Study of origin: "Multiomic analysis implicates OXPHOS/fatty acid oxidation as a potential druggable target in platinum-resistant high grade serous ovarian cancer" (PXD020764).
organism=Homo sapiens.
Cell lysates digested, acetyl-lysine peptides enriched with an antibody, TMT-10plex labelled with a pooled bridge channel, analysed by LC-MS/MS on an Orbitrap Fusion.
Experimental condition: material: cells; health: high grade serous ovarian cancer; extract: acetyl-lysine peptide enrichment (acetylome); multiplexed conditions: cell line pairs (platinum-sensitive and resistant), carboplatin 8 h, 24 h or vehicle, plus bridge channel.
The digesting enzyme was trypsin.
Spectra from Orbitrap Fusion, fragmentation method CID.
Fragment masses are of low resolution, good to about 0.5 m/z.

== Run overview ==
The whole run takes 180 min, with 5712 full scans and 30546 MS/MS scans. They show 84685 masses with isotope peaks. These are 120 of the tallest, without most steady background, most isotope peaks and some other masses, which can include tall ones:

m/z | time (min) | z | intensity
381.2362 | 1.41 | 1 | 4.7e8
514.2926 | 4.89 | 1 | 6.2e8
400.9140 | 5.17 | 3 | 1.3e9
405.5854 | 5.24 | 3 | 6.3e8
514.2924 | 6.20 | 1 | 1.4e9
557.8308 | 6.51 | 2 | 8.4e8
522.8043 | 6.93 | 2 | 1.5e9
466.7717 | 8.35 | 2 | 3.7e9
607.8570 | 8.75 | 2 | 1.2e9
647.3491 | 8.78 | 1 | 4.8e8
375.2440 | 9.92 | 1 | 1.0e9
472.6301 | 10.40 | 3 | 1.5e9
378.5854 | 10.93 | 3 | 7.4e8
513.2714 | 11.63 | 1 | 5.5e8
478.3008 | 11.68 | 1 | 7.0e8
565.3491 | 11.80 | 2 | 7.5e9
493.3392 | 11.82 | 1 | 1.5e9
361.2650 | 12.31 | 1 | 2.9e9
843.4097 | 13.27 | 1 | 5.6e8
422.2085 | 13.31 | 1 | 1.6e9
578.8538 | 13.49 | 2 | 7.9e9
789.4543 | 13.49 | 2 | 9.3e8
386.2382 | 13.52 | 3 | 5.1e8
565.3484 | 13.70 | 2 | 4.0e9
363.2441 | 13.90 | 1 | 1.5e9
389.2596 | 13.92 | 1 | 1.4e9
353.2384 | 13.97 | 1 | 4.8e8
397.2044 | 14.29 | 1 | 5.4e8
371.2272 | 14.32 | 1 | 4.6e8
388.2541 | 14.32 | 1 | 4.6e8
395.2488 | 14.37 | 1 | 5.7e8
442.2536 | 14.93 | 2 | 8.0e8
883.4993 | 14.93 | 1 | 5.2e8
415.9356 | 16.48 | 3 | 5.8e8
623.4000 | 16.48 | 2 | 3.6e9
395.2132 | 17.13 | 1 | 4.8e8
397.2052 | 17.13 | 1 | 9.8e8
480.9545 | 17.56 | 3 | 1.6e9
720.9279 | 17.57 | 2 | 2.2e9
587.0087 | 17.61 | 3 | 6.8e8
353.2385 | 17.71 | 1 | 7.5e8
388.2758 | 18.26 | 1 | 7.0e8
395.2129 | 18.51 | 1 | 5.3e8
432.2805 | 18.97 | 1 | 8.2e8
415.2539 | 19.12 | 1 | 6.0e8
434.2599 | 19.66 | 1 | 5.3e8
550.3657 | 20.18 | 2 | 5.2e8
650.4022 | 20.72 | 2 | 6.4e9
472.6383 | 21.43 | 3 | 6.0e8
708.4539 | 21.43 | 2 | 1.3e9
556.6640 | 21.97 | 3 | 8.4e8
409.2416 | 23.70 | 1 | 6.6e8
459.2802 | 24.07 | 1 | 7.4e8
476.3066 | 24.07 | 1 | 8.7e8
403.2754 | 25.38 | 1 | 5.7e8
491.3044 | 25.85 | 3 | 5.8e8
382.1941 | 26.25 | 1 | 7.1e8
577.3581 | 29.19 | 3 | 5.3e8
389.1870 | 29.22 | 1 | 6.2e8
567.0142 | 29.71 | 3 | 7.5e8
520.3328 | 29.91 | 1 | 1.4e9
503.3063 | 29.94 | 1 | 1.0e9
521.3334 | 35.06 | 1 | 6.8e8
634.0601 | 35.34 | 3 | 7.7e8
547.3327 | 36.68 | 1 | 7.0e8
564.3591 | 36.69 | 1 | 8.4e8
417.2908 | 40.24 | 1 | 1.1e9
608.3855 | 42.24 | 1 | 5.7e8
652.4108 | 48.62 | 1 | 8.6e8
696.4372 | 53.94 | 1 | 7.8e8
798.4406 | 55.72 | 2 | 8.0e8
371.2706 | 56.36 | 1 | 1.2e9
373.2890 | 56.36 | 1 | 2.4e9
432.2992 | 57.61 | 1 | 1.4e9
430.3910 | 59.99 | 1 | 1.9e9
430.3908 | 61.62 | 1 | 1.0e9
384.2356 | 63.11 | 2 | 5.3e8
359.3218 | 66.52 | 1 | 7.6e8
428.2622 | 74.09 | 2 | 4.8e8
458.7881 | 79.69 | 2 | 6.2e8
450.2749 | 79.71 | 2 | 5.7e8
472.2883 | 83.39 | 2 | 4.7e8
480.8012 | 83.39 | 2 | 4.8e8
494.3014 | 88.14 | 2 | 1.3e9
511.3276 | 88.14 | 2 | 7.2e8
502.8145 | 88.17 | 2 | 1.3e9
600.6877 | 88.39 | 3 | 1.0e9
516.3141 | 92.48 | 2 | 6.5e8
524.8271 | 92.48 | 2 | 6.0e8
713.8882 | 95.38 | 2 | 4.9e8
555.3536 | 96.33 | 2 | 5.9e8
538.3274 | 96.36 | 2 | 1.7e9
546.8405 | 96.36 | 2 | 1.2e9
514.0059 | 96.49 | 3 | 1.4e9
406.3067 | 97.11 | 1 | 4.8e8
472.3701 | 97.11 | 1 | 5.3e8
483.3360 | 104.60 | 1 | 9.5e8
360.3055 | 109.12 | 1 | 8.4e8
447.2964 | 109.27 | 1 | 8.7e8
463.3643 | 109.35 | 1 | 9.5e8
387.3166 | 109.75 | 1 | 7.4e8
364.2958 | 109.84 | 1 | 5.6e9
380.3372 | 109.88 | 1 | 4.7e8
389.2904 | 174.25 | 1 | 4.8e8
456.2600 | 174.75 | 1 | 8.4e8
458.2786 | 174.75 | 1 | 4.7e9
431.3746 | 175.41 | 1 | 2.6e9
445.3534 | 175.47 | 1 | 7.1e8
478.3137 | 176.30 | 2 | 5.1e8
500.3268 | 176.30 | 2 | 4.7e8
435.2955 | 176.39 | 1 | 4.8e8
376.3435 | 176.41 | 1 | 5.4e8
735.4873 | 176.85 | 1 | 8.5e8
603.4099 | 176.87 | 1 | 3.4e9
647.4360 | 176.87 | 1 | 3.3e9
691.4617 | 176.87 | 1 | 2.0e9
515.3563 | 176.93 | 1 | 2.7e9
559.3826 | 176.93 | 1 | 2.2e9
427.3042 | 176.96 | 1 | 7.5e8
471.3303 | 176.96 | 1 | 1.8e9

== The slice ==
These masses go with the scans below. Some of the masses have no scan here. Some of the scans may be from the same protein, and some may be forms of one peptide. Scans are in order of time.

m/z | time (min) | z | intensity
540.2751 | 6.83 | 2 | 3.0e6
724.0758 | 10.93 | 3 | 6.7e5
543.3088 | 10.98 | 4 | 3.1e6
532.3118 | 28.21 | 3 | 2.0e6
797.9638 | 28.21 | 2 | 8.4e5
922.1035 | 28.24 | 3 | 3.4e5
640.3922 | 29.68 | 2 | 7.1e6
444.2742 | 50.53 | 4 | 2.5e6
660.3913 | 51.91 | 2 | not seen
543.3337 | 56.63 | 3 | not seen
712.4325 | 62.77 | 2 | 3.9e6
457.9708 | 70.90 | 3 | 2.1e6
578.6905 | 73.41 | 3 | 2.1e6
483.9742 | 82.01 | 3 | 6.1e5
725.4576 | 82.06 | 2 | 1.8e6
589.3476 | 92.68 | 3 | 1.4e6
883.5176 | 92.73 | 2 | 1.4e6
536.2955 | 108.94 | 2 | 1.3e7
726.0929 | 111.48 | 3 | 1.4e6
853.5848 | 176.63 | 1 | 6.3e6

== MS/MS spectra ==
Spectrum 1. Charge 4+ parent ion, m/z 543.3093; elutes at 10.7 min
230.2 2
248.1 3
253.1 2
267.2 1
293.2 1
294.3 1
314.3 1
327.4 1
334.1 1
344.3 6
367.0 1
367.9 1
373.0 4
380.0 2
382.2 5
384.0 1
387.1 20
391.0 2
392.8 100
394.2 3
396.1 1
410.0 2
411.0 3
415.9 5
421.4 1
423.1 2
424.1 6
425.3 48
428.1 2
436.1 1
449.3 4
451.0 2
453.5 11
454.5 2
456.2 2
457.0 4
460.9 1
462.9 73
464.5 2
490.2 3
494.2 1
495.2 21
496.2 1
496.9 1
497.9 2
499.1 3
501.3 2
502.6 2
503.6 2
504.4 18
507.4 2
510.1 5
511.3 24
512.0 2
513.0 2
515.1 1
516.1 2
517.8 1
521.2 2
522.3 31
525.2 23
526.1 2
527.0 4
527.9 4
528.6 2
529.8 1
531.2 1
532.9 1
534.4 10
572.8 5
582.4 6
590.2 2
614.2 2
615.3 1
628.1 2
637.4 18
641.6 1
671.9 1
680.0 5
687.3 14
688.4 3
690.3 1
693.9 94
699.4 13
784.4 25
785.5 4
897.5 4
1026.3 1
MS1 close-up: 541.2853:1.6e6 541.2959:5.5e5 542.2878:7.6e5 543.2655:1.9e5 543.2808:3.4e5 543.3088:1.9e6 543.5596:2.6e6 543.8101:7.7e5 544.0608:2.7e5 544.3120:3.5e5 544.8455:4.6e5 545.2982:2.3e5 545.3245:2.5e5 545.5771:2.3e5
Peptide candidates:
* [TMT6plex]-K[TMT6plex]GEPHHELPPGSTK[Acetyl]R (99%)
Protein: Cellular tumor antigen p53 (TP53, P04637)
Identified fragments:
344.3	y6 2+
387.1	b3 2+
392.8	y7 2+
425.3	b7 3+
449.3	y8 2+
462.9	b8 3+
495.2	b5-H2O 2+ or b9 3+
504.4	b5 2+
582.4	y10 2+
590.2	y5
637.4	b7 2+
687.3	y6
688.4	y6 13C
693.9	b8 2+
699.4	y12 2+
784.4	y7
785.5	y7 13C
897.5	y8

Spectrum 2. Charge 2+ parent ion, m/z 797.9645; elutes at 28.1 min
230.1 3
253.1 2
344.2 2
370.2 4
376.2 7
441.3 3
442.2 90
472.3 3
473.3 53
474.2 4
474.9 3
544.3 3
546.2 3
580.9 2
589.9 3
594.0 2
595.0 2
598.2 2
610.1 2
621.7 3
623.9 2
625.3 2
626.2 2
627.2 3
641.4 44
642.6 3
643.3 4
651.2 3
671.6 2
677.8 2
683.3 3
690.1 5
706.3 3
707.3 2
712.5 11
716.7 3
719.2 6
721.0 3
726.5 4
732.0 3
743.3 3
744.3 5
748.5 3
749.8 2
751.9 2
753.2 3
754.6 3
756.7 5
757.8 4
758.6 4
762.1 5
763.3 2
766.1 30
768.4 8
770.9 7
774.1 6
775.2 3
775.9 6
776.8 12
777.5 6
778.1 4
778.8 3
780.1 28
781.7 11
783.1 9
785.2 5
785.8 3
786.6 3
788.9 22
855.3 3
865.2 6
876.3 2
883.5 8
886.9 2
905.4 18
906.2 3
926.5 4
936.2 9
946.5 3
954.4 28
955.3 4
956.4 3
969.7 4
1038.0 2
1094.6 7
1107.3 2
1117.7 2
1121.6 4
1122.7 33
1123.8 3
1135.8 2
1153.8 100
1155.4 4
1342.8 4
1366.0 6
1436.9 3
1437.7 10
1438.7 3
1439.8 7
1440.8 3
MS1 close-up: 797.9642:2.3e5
Peptide candidates:
* [TMT6plex]-PDPSK[Acetyl]SAPAPK[TMT6plex] (99%)
Protein: Histone H2B type 3-B (H2BC26, Q8N257)
Identified fragments:
376.2	y1
442.2	b2
473.3	y2
474.2	y2 13C
544.3	y3
598.2	a4
626.2	b4
641.4	y4
712.5	y5
788.9	parent-H2O 2+
883.5	b6
936.2	b7-H2O
954.4	b7
955.3	b7 13C
1122.7	b9
1123.8	b9 13C
1153.8	y9

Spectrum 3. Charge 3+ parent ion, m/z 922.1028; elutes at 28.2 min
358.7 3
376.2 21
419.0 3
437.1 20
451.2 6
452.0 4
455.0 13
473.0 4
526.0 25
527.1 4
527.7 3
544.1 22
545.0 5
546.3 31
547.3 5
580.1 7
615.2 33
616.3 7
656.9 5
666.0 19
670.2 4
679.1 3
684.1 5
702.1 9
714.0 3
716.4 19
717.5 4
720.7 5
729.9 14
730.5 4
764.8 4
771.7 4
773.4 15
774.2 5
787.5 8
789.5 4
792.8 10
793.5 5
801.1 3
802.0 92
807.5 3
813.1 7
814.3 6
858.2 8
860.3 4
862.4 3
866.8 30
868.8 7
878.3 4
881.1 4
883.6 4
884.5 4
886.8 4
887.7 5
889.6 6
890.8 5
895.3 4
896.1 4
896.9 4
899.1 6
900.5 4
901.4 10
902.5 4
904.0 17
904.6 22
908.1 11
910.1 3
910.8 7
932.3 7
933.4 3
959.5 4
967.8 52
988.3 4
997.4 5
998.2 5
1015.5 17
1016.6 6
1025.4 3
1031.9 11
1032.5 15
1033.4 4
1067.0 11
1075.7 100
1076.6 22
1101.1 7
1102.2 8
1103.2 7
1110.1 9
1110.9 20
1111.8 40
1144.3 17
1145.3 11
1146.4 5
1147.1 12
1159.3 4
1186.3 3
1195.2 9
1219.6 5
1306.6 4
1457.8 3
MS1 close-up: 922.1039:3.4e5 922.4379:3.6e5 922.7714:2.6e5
Peptide candidates: unassigned

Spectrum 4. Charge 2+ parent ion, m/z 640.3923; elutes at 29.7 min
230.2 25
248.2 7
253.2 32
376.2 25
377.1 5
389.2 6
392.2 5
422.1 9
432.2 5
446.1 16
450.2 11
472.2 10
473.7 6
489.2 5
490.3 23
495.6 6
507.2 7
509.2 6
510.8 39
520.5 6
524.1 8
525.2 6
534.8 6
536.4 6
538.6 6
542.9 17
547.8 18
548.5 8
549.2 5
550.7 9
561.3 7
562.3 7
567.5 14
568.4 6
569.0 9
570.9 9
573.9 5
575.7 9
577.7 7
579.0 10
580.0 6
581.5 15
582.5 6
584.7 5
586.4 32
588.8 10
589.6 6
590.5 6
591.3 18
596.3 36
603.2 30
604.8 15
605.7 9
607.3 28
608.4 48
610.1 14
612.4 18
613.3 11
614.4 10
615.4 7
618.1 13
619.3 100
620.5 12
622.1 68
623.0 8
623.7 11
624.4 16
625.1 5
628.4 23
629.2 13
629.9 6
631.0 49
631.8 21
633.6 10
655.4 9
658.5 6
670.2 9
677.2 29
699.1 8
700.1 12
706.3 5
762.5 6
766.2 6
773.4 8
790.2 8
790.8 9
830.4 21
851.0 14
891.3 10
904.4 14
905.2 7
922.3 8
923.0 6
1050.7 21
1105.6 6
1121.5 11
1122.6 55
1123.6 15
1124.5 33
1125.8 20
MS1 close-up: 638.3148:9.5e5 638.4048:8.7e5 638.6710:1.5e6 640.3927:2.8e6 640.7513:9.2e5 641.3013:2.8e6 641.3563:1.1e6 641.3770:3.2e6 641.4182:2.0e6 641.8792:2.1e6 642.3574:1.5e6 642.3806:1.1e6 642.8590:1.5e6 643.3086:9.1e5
Peptide candidates:
* [TMT6plex]-GYGK[Acetyl]INK[TMT6plex] (95%)
Protein: Large ribosomal subunit protein uL30 (RPL7, P18124)
Identified fragments:
376.2	y1
377.1	y1 13C
422.1	a2
432.2	b2-H2O
450.2	b2
472.2	y2-H2O
489.2	b3-H2O
490.3	y2
507.2	b3
603.2	y3
631.0	parent-H2O 2+
677.2	b4
773.4	y4
830.4	y5
904.4	b6

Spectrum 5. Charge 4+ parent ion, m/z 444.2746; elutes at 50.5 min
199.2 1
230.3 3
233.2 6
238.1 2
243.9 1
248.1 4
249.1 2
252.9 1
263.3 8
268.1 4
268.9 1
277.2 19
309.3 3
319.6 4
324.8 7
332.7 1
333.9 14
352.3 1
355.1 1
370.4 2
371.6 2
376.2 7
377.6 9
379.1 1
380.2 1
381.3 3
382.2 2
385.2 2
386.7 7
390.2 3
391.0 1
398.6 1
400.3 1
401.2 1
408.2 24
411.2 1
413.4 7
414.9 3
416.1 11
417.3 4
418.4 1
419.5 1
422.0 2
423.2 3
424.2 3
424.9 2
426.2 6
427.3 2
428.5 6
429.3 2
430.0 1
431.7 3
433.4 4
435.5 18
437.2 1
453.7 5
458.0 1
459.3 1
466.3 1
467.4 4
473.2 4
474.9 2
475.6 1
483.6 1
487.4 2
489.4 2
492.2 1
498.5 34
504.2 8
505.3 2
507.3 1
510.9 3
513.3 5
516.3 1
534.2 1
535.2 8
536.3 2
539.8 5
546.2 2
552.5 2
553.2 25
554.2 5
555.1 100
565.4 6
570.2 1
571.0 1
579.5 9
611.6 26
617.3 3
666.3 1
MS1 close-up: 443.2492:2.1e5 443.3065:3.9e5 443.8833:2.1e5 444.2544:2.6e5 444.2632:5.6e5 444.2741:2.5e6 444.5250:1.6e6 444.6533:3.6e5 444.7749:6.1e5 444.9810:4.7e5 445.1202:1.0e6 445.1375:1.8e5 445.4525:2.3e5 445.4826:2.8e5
Peptide candidates:
* [TMT6plex]-ADHLLK[Acetyl]AHLQK[TMT6plex] (99%)
Protein: Glycine--tRNA ligase (GARS1, P41250)
Identified fragments:
277.2	b3 2+
333.9	b4 2+
376.2	y1
408.2	y8 3+
416.1	b2
417.3	b2 13C
498.5	y6 2+
504.2	y2
505.3	y2 13C
535.2	b3-H2O
536.3	b3-H2O 13C
553.2	b3
554.2	b3 13C
555.1	y7 2+
579.5	b8 2+
611.6	y8 2+
617.3	y3

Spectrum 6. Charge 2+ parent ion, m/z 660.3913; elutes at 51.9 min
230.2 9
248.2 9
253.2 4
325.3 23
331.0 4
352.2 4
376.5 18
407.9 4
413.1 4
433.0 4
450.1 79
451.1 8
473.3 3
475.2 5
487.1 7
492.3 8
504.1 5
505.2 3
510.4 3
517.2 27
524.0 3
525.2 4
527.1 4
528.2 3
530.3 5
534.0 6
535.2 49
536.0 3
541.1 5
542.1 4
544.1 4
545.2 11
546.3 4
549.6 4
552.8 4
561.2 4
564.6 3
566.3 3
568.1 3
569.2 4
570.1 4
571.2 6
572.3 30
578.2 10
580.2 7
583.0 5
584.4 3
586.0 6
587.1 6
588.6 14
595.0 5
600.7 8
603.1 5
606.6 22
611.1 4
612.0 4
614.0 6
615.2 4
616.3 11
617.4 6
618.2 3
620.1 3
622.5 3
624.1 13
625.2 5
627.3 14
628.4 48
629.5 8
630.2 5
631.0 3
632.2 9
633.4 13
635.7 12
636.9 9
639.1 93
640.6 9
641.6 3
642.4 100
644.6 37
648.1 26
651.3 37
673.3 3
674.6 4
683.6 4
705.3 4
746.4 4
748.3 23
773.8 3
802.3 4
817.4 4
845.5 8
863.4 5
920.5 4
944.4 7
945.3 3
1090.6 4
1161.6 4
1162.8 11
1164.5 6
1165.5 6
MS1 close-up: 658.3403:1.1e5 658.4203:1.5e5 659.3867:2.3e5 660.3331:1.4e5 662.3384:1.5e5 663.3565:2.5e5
Peptide candidates:
* [TMT6plex]-GLGDC[Carbamidomethyl]LVK[TMT6plex] (90%)
Protein: ADP/ATP translocase 2 (SLC25A5, P05141) (or a close relative)
Identified fragments:
376.5	y1
517.2	y7 2+
572.3	b4
588.6	y3
651.3	parent-H2O 2+
748.3	y4
845.5	b6
920.5	y6

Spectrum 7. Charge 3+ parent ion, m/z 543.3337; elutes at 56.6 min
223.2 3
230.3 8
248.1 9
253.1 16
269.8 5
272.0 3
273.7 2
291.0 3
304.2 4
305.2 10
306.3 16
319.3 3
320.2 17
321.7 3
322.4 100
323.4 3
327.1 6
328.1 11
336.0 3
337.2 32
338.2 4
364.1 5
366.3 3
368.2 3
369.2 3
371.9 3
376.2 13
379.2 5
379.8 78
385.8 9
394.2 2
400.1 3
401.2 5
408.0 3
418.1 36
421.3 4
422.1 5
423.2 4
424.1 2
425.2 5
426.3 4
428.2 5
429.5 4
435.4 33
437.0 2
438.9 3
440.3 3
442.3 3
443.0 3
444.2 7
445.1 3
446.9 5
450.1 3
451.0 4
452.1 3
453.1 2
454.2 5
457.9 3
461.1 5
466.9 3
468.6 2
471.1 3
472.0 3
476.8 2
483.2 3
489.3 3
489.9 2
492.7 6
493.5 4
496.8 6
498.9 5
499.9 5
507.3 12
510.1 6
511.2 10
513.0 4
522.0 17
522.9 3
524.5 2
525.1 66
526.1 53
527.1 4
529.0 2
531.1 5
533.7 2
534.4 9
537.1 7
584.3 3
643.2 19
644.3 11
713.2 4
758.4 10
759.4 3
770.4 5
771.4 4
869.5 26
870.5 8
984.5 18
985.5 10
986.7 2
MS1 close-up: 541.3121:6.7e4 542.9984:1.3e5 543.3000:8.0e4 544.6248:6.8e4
Peptide candidates: unidentified

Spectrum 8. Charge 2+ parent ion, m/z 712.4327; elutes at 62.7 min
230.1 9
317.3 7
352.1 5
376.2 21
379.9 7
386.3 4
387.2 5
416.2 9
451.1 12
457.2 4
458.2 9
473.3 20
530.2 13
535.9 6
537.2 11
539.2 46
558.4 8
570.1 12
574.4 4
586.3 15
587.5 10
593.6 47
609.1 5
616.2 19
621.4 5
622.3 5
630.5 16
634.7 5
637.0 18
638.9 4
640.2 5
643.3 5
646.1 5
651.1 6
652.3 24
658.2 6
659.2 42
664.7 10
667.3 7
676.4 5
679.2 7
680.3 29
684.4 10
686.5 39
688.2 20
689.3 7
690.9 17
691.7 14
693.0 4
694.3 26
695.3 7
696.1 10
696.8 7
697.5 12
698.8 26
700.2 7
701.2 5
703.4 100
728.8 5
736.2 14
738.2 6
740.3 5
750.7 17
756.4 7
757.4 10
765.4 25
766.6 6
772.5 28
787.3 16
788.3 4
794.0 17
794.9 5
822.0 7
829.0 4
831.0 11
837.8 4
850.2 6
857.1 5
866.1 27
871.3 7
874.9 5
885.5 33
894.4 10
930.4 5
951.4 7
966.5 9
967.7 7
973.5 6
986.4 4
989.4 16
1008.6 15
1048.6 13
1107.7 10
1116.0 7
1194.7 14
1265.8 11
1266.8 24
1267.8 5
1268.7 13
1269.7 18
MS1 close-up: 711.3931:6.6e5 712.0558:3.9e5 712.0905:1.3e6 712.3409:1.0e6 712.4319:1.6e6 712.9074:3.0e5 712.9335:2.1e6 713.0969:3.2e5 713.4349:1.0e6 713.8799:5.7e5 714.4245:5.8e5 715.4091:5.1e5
Peptide candidates:
* [TMT6plex]-SVNELIYK[TMT6plex] (99%)
Protein: Large ribosomal subunit protein uL30 (RPL7, P18124)
Identified fragments:
317.3	b1
376.2	y1
416.2	b2
530.2	b3
539.2	y2
652.3	y3
659.2	b4
703.4	parent-H2O 2+
765.4	y4
766.6	y4 13C
772.5	b5
885.5	b6
894.4	y5
1008.6	y6
1048.6	b7
1107.7	y7

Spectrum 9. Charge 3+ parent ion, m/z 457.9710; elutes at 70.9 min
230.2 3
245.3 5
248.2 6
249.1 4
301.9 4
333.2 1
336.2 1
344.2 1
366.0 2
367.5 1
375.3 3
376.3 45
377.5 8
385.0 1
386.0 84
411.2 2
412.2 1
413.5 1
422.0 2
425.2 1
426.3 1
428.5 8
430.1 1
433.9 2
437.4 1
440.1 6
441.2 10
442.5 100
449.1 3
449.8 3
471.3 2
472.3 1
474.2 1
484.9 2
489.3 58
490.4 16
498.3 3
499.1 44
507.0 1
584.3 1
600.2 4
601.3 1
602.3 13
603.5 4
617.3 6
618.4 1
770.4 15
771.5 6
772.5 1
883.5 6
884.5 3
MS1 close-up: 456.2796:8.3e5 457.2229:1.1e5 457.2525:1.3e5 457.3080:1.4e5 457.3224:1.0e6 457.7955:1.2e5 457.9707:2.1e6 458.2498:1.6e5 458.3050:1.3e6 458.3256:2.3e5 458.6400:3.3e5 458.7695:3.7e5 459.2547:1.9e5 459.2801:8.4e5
Peptide candidates:
* [TMT6plex]-ATSIPAILK[TMT6plex] (80%)
* [TMT6plex]-LIQADILK[TMT6plex] (5%)
More than one sequence is compatible with the scan.
Protein: Pre-mRNA-processing factor 19 (PRPF19, Q9UMS4), if the peptide is right
Identified fragments for the first candidate:
376.3	y1
386.0	y5 2+ or b6 2+
442.5	y6 2+ or b7 2+
489.3	y2 or b3
499.1	b8 2+
602.3	b4 or y3
770.4	b6 or y5

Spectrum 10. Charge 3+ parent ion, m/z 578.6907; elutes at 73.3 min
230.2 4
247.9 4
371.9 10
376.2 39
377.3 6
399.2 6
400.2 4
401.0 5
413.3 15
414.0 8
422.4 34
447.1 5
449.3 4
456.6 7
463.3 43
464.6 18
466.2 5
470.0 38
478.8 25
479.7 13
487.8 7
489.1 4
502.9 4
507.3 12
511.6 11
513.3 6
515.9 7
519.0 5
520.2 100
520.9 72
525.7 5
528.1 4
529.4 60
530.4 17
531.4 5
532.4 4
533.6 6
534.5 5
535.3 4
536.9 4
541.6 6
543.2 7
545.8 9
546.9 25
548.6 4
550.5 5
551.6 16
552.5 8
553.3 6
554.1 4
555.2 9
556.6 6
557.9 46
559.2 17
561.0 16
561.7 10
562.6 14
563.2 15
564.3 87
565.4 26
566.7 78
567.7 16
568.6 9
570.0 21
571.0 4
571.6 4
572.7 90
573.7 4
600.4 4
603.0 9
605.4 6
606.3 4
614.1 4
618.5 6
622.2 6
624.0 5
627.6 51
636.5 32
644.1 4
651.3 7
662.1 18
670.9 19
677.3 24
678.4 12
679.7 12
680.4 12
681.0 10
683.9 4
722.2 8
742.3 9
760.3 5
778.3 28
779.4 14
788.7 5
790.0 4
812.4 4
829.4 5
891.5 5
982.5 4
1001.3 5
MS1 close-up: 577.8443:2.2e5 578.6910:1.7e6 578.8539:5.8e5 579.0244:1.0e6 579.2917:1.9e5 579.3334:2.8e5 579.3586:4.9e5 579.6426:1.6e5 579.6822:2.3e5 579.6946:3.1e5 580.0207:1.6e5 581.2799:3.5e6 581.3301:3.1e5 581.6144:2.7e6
Peptide candidates:
* [TMT6plex]-LYVHTLTITSK[TMT6plex] (99%)
Protein: GPI-anchor transamidase component PIGT (PIGT, Q969N2)
Identified fragments:
371.9	b4 2+
376.2	y1
377.3	y1 13C
413.3	b5-H2O 2+
422.4	b5 2+
463.3	y2
464.6	y10 3+
478.8	b6 2+
520.2	b7-H2O 2+
529.4	b7 2+
564.3	y3
572.7	parent-H2O 3+
605.4	b3
636.5	b9 2+
670.9	b10-H2O 2+
677.3	y4
678.4	y4 13C
679.7	b10 2+
742.3	b4
778.3	y5
779.4	y5 13C
891.5	y6

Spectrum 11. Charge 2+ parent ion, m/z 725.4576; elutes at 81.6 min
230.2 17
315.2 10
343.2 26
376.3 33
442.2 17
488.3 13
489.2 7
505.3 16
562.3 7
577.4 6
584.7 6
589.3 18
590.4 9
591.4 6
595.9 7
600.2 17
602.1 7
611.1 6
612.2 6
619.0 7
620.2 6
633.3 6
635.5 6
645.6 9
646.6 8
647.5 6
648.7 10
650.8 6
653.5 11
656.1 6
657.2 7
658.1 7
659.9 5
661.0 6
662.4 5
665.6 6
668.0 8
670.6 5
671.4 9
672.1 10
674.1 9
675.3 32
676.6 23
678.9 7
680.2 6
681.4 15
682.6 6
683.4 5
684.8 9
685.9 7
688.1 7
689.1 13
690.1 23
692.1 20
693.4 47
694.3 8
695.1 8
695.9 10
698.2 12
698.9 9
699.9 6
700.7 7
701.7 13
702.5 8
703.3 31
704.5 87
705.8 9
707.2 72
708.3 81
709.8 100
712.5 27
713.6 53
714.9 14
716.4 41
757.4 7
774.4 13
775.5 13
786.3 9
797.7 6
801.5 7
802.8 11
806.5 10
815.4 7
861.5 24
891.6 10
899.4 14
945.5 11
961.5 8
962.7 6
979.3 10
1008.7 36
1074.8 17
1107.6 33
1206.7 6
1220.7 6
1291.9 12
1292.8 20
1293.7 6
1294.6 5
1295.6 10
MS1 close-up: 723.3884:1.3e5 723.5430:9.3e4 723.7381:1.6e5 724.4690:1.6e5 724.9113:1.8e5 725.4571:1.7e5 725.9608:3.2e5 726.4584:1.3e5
Peptide candidates:
* [TMT6plex]-IVFSVK[Acetyl]EK[TMT6plex] (99%)
Protein: PAX3- and PAX7-binding protein 1 (PAXBP1, Q9Y5B6)
Identified fragments:
315.2	a1
343.2	b1
376.3	y1
442.2	b2
488.3	y2-NH3
505.3	y2
589.3	b3
590.4	b3 13C
675.3	y3
676.6	b4
716.4	parent-H2O 2+
774.4	y4
861.5	y5
945.5	b6
1008.7	y6
1074.8	b7
1107.6	y7

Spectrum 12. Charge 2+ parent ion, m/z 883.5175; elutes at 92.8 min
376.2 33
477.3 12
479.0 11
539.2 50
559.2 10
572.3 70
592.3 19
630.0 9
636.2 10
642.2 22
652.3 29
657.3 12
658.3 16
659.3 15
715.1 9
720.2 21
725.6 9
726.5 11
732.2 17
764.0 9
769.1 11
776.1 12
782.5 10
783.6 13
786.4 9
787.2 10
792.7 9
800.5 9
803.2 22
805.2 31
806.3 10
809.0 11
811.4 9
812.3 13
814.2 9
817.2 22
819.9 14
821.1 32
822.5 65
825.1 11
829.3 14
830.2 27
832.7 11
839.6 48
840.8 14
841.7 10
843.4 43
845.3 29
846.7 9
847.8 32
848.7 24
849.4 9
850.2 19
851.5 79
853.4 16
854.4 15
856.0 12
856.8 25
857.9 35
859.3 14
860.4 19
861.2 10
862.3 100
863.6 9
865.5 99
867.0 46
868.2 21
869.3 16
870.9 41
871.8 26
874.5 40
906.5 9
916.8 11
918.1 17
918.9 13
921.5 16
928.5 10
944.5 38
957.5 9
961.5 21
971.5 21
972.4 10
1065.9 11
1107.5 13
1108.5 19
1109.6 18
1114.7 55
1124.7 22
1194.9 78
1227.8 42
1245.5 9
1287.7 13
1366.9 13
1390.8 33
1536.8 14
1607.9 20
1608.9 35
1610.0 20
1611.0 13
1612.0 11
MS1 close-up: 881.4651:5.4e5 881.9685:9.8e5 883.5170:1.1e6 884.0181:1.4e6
Relative to scan 6, this peptide measures about 446.25 Da heavier. Shared peaks include that scan's b4, b6 and y1. Moved by the same mass: that scan's y4 to 1194.9 (y7 here), y6 to 1366.9 (y9 here).
Peptide candidates:
* [TMT6plex]-GLGDC[Carbamidomethyl]LVK[Acetyl]IYK[TMT6plex] (99%)
Protein: ADP/ATP translocase 2 (SLC25A5, P05141)
Identified fragments:
376.2	y1
539.2	y2
572.3	b4
652.3	y3
732.2	b5
822.5	y4
845.3	b6
874.5	parent-H2O 2+
921.5	y5
944.5	b7
1114.7	b8
1194.9	y7
1227.8	b9
1366.9	y9
1390.8	b10

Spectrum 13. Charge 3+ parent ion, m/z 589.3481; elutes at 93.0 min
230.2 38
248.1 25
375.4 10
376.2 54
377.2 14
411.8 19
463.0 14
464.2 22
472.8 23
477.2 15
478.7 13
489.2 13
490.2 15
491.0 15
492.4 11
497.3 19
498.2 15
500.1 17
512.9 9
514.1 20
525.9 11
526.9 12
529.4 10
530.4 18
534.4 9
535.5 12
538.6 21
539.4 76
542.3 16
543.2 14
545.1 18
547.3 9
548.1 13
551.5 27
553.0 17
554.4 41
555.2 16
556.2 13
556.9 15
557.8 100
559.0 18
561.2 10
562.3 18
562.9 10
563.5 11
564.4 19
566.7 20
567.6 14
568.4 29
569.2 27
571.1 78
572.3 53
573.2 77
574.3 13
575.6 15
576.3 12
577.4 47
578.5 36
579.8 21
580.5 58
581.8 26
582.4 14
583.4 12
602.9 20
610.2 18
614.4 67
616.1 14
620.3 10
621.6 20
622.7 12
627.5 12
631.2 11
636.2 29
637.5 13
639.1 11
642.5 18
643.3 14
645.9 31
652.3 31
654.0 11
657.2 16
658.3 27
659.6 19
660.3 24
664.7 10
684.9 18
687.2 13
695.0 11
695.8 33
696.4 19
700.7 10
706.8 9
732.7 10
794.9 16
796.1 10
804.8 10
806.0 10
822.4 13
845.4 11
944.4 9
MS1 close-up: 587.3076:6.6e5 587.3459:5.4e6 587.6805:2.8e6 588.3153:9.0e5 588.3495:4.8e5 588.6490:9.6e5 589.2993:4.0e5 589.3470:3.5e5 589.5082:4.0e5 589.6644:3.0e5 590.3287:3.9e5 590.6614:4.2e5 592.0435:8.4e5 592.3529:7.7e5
Same neutral mass as scan 12, at another charge and at about the same time. Shared peaks include that scan's b6, b7, y1, y2, y3 and y4.
Peptide candidates:
* [TMT6plex]-GLGDC[Carbamidomethyl]LVK[Acetyl]IYK[TMT6plex] (99%)
Protein: ADP/ATP translocase 2 (SLC25A5, P05141)
Identified fragments:
376.2	y1
377.2	y1 13C
472.8	b7 2+
539.4	y2
554.4	b4-H2O
555.2	b4-H2O 13C
557.8	b8 2+
614.4	b9 2+
652.3	y3
695.8	b10 2+
822.4	y4
845.4	b6
944.4	b7

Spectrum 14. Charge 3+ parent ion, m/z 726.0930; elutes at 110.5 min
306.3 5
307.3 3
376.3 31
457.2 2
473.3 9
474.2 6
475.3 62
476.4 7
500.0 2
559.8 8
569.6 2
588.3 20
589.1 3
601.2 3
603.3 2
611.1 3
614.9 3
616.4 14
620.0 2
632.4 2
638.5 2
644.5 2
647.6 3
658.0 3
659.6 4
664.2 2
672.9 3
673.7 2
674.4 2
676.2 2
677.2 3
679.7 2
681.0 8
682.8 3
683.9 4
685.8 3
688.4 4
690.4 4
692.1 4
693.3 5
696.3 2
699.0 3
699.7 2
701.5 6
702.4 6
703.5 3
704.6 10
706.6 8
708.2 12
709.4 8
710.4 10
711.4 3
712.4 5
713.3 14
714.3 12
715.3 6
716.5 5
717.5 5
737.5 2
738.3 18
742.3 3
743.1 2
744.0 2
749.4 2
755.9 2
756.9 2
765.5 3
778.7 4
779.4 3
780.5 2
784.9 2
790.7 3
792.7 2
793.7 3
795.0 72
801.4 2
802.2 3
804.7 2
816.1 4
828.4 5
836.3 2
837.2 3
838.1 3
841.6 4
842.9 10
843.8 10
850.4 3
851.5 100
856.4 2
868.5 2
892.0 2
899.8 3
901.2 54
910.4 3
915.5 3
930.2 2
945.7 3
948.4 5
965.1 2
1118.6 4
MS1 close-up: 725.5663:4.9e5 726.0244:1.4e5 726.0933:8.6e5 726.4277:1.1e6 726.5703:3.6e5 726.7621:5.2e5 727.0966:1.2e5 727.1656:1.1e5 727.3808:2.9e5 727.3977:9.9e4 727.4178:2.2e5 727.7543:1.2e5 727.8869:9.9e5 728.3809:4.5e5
Peptide candidates:
* [TMT6plex]-GSTPYGGVK[Acetyl]LEDLIVK[TMT6plex] (99%)
Protein: Acetyl-CoA acetyltransferase, mitochondrial (ACAT1, P24752)
Identified fragments:
376.3	y1
473.3	y6 2+
475.3	b3 or y2
559.8	b9 2+
588.3	y3
589.1	y3 13C
614.9	y8 2+
616.4	b10 2+
681.0	b11 2+
701.5	y4
738.3	b12 2+
795.0	b13 2+
851.5	y13 2+ or b14 2+
901.2	b15 2+
948.4	b8
1118.6	b9

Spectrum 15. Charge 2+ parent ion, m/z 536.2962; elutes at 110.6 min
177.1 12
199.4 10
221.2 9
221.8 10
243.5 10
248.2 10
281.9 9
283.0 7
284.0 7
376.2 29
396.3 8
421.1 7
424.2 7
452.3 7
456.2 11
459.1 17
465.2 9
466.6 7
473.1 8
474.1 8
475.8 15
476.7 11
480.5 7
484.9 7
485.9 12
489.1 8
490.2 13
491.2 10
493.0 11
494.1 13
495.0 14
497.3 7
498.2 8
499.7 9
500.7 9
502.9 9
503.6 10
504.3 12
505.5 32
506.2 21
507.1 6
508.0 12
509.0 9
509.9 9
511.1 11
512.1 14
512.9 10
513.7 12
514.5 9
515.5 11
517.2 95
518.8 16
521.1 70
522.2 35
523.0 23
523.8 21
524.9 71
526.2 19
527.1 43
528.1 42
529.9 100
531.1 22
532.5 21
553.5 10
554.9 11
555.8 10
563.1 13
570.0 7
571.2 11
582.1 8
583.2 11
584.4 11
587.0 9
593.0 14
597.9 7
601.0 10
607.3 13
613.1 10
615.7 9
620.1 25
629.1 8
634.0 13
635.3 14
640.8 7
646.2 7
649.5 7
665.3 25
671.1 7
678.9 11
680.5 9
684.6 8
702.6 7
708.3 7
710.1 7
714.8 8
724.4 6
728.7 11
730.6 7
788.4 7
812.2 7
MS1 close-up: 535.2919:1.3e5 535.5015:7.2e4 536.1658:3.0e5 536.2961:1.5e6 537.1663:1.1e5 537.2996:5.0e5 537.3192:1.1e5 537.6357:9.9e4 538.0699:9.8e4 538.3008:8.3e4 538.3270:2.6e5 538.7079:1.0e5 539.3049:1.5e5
Peptide candidates: unidentified

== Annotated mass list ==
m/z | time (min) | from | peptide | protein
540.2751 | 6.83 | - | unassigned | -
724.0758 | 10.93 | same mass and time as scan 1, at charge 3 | [TMT6plex]-K[TMT6plex]GEPHHELPPGSTK[Acetyl]R | TP53
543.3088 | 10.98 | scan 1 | [TMT6plex]-K[TMT6plex]GEPHHELPPGSTK[Acetyl]R | TP53
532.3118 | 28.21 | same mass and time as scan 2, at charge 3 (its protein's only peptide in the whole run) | [TMT6plex]-PDPSK[Acetyl]SAPAPK[TMT6plex] | H2BC26 (rests on one peptide)
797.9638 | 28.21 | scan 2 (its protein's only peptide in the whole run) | [TMT6plex]-PDPSK[Acetyl]SAPAPK[TMT6plex] | H2BC26 (rests on one peptide)
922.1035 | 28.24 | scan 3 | unassigned | -
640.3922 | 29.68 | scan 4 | [TMT6plex]-GYGK[Acetyl]INK[TMT6plex] | RPL7
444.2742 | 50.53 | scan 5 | [TMT6plex]-ADHLLK[Acetyl]AHLQK[TMT6plex] | GARS1
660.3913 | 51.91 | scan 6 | [TMT6plex]-GLGDC[Carbamidomethyl]LVK[TMT6plex] | SLC25A5 (or a close relative)
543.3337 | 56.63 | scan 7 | unassigned | -
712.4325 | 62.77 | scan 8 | [TMT6plex]-SVNELIYK[TMT6plex] | RPL7
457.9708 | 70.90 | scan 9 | [TMT6plex]-ATSIPAILK[TMT6plex] (uncertain) | PRPF19, if the peptide is right
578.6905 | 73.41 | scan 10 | [TMT6plex]-LYVHTLTITSK[TMT6plex] | PIGT
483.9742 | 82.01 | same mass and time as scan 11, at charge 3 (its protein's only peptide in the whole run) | [TMT6plex]-IVFSVK[Acetyl]EK[TMT6plex] | PAXBP1 (rests on one peptide)
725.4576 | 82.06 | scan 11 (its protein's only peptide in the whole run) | [TMT6plex]-IVFSVK[Acetyl]EK[TMT6plex] | PAXBP1 (rests on one peptide)
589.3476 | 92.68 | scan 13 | [TMT6plex]-GLGDC[Carbamidomethyl]LVK[Acetyl]IYK[TMT6plex] | SLC25A5
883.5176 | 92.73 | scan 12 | [TMT6plex]-GLGDC[Carbamidomethyl]LVK[Acetyl]IYK[TMT6plex] | SLC25A5
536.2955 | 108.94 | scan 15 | unassigned | -
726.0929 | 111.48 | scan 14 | [TMT6plex]-GSTPYGGVK[Acetyl]LEDLIVK[TMT6plex] | ACAT1
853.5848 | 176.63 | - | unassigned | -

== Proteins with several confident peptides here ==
- Scans 4 and 8: 2 peptides of Large ribosomal subunit protein uL30 (RPL7, P18124). These scans cover residues 149-156 and 158-164 of its 248 residues.
- Scans 6, 12 and 13: 2 peptides of ADP/ATP translocase 2 (SLC25A5, P05141). These scans cover residues 156-166 of its 298 residues. 1 of the peptides could also come from a close relative.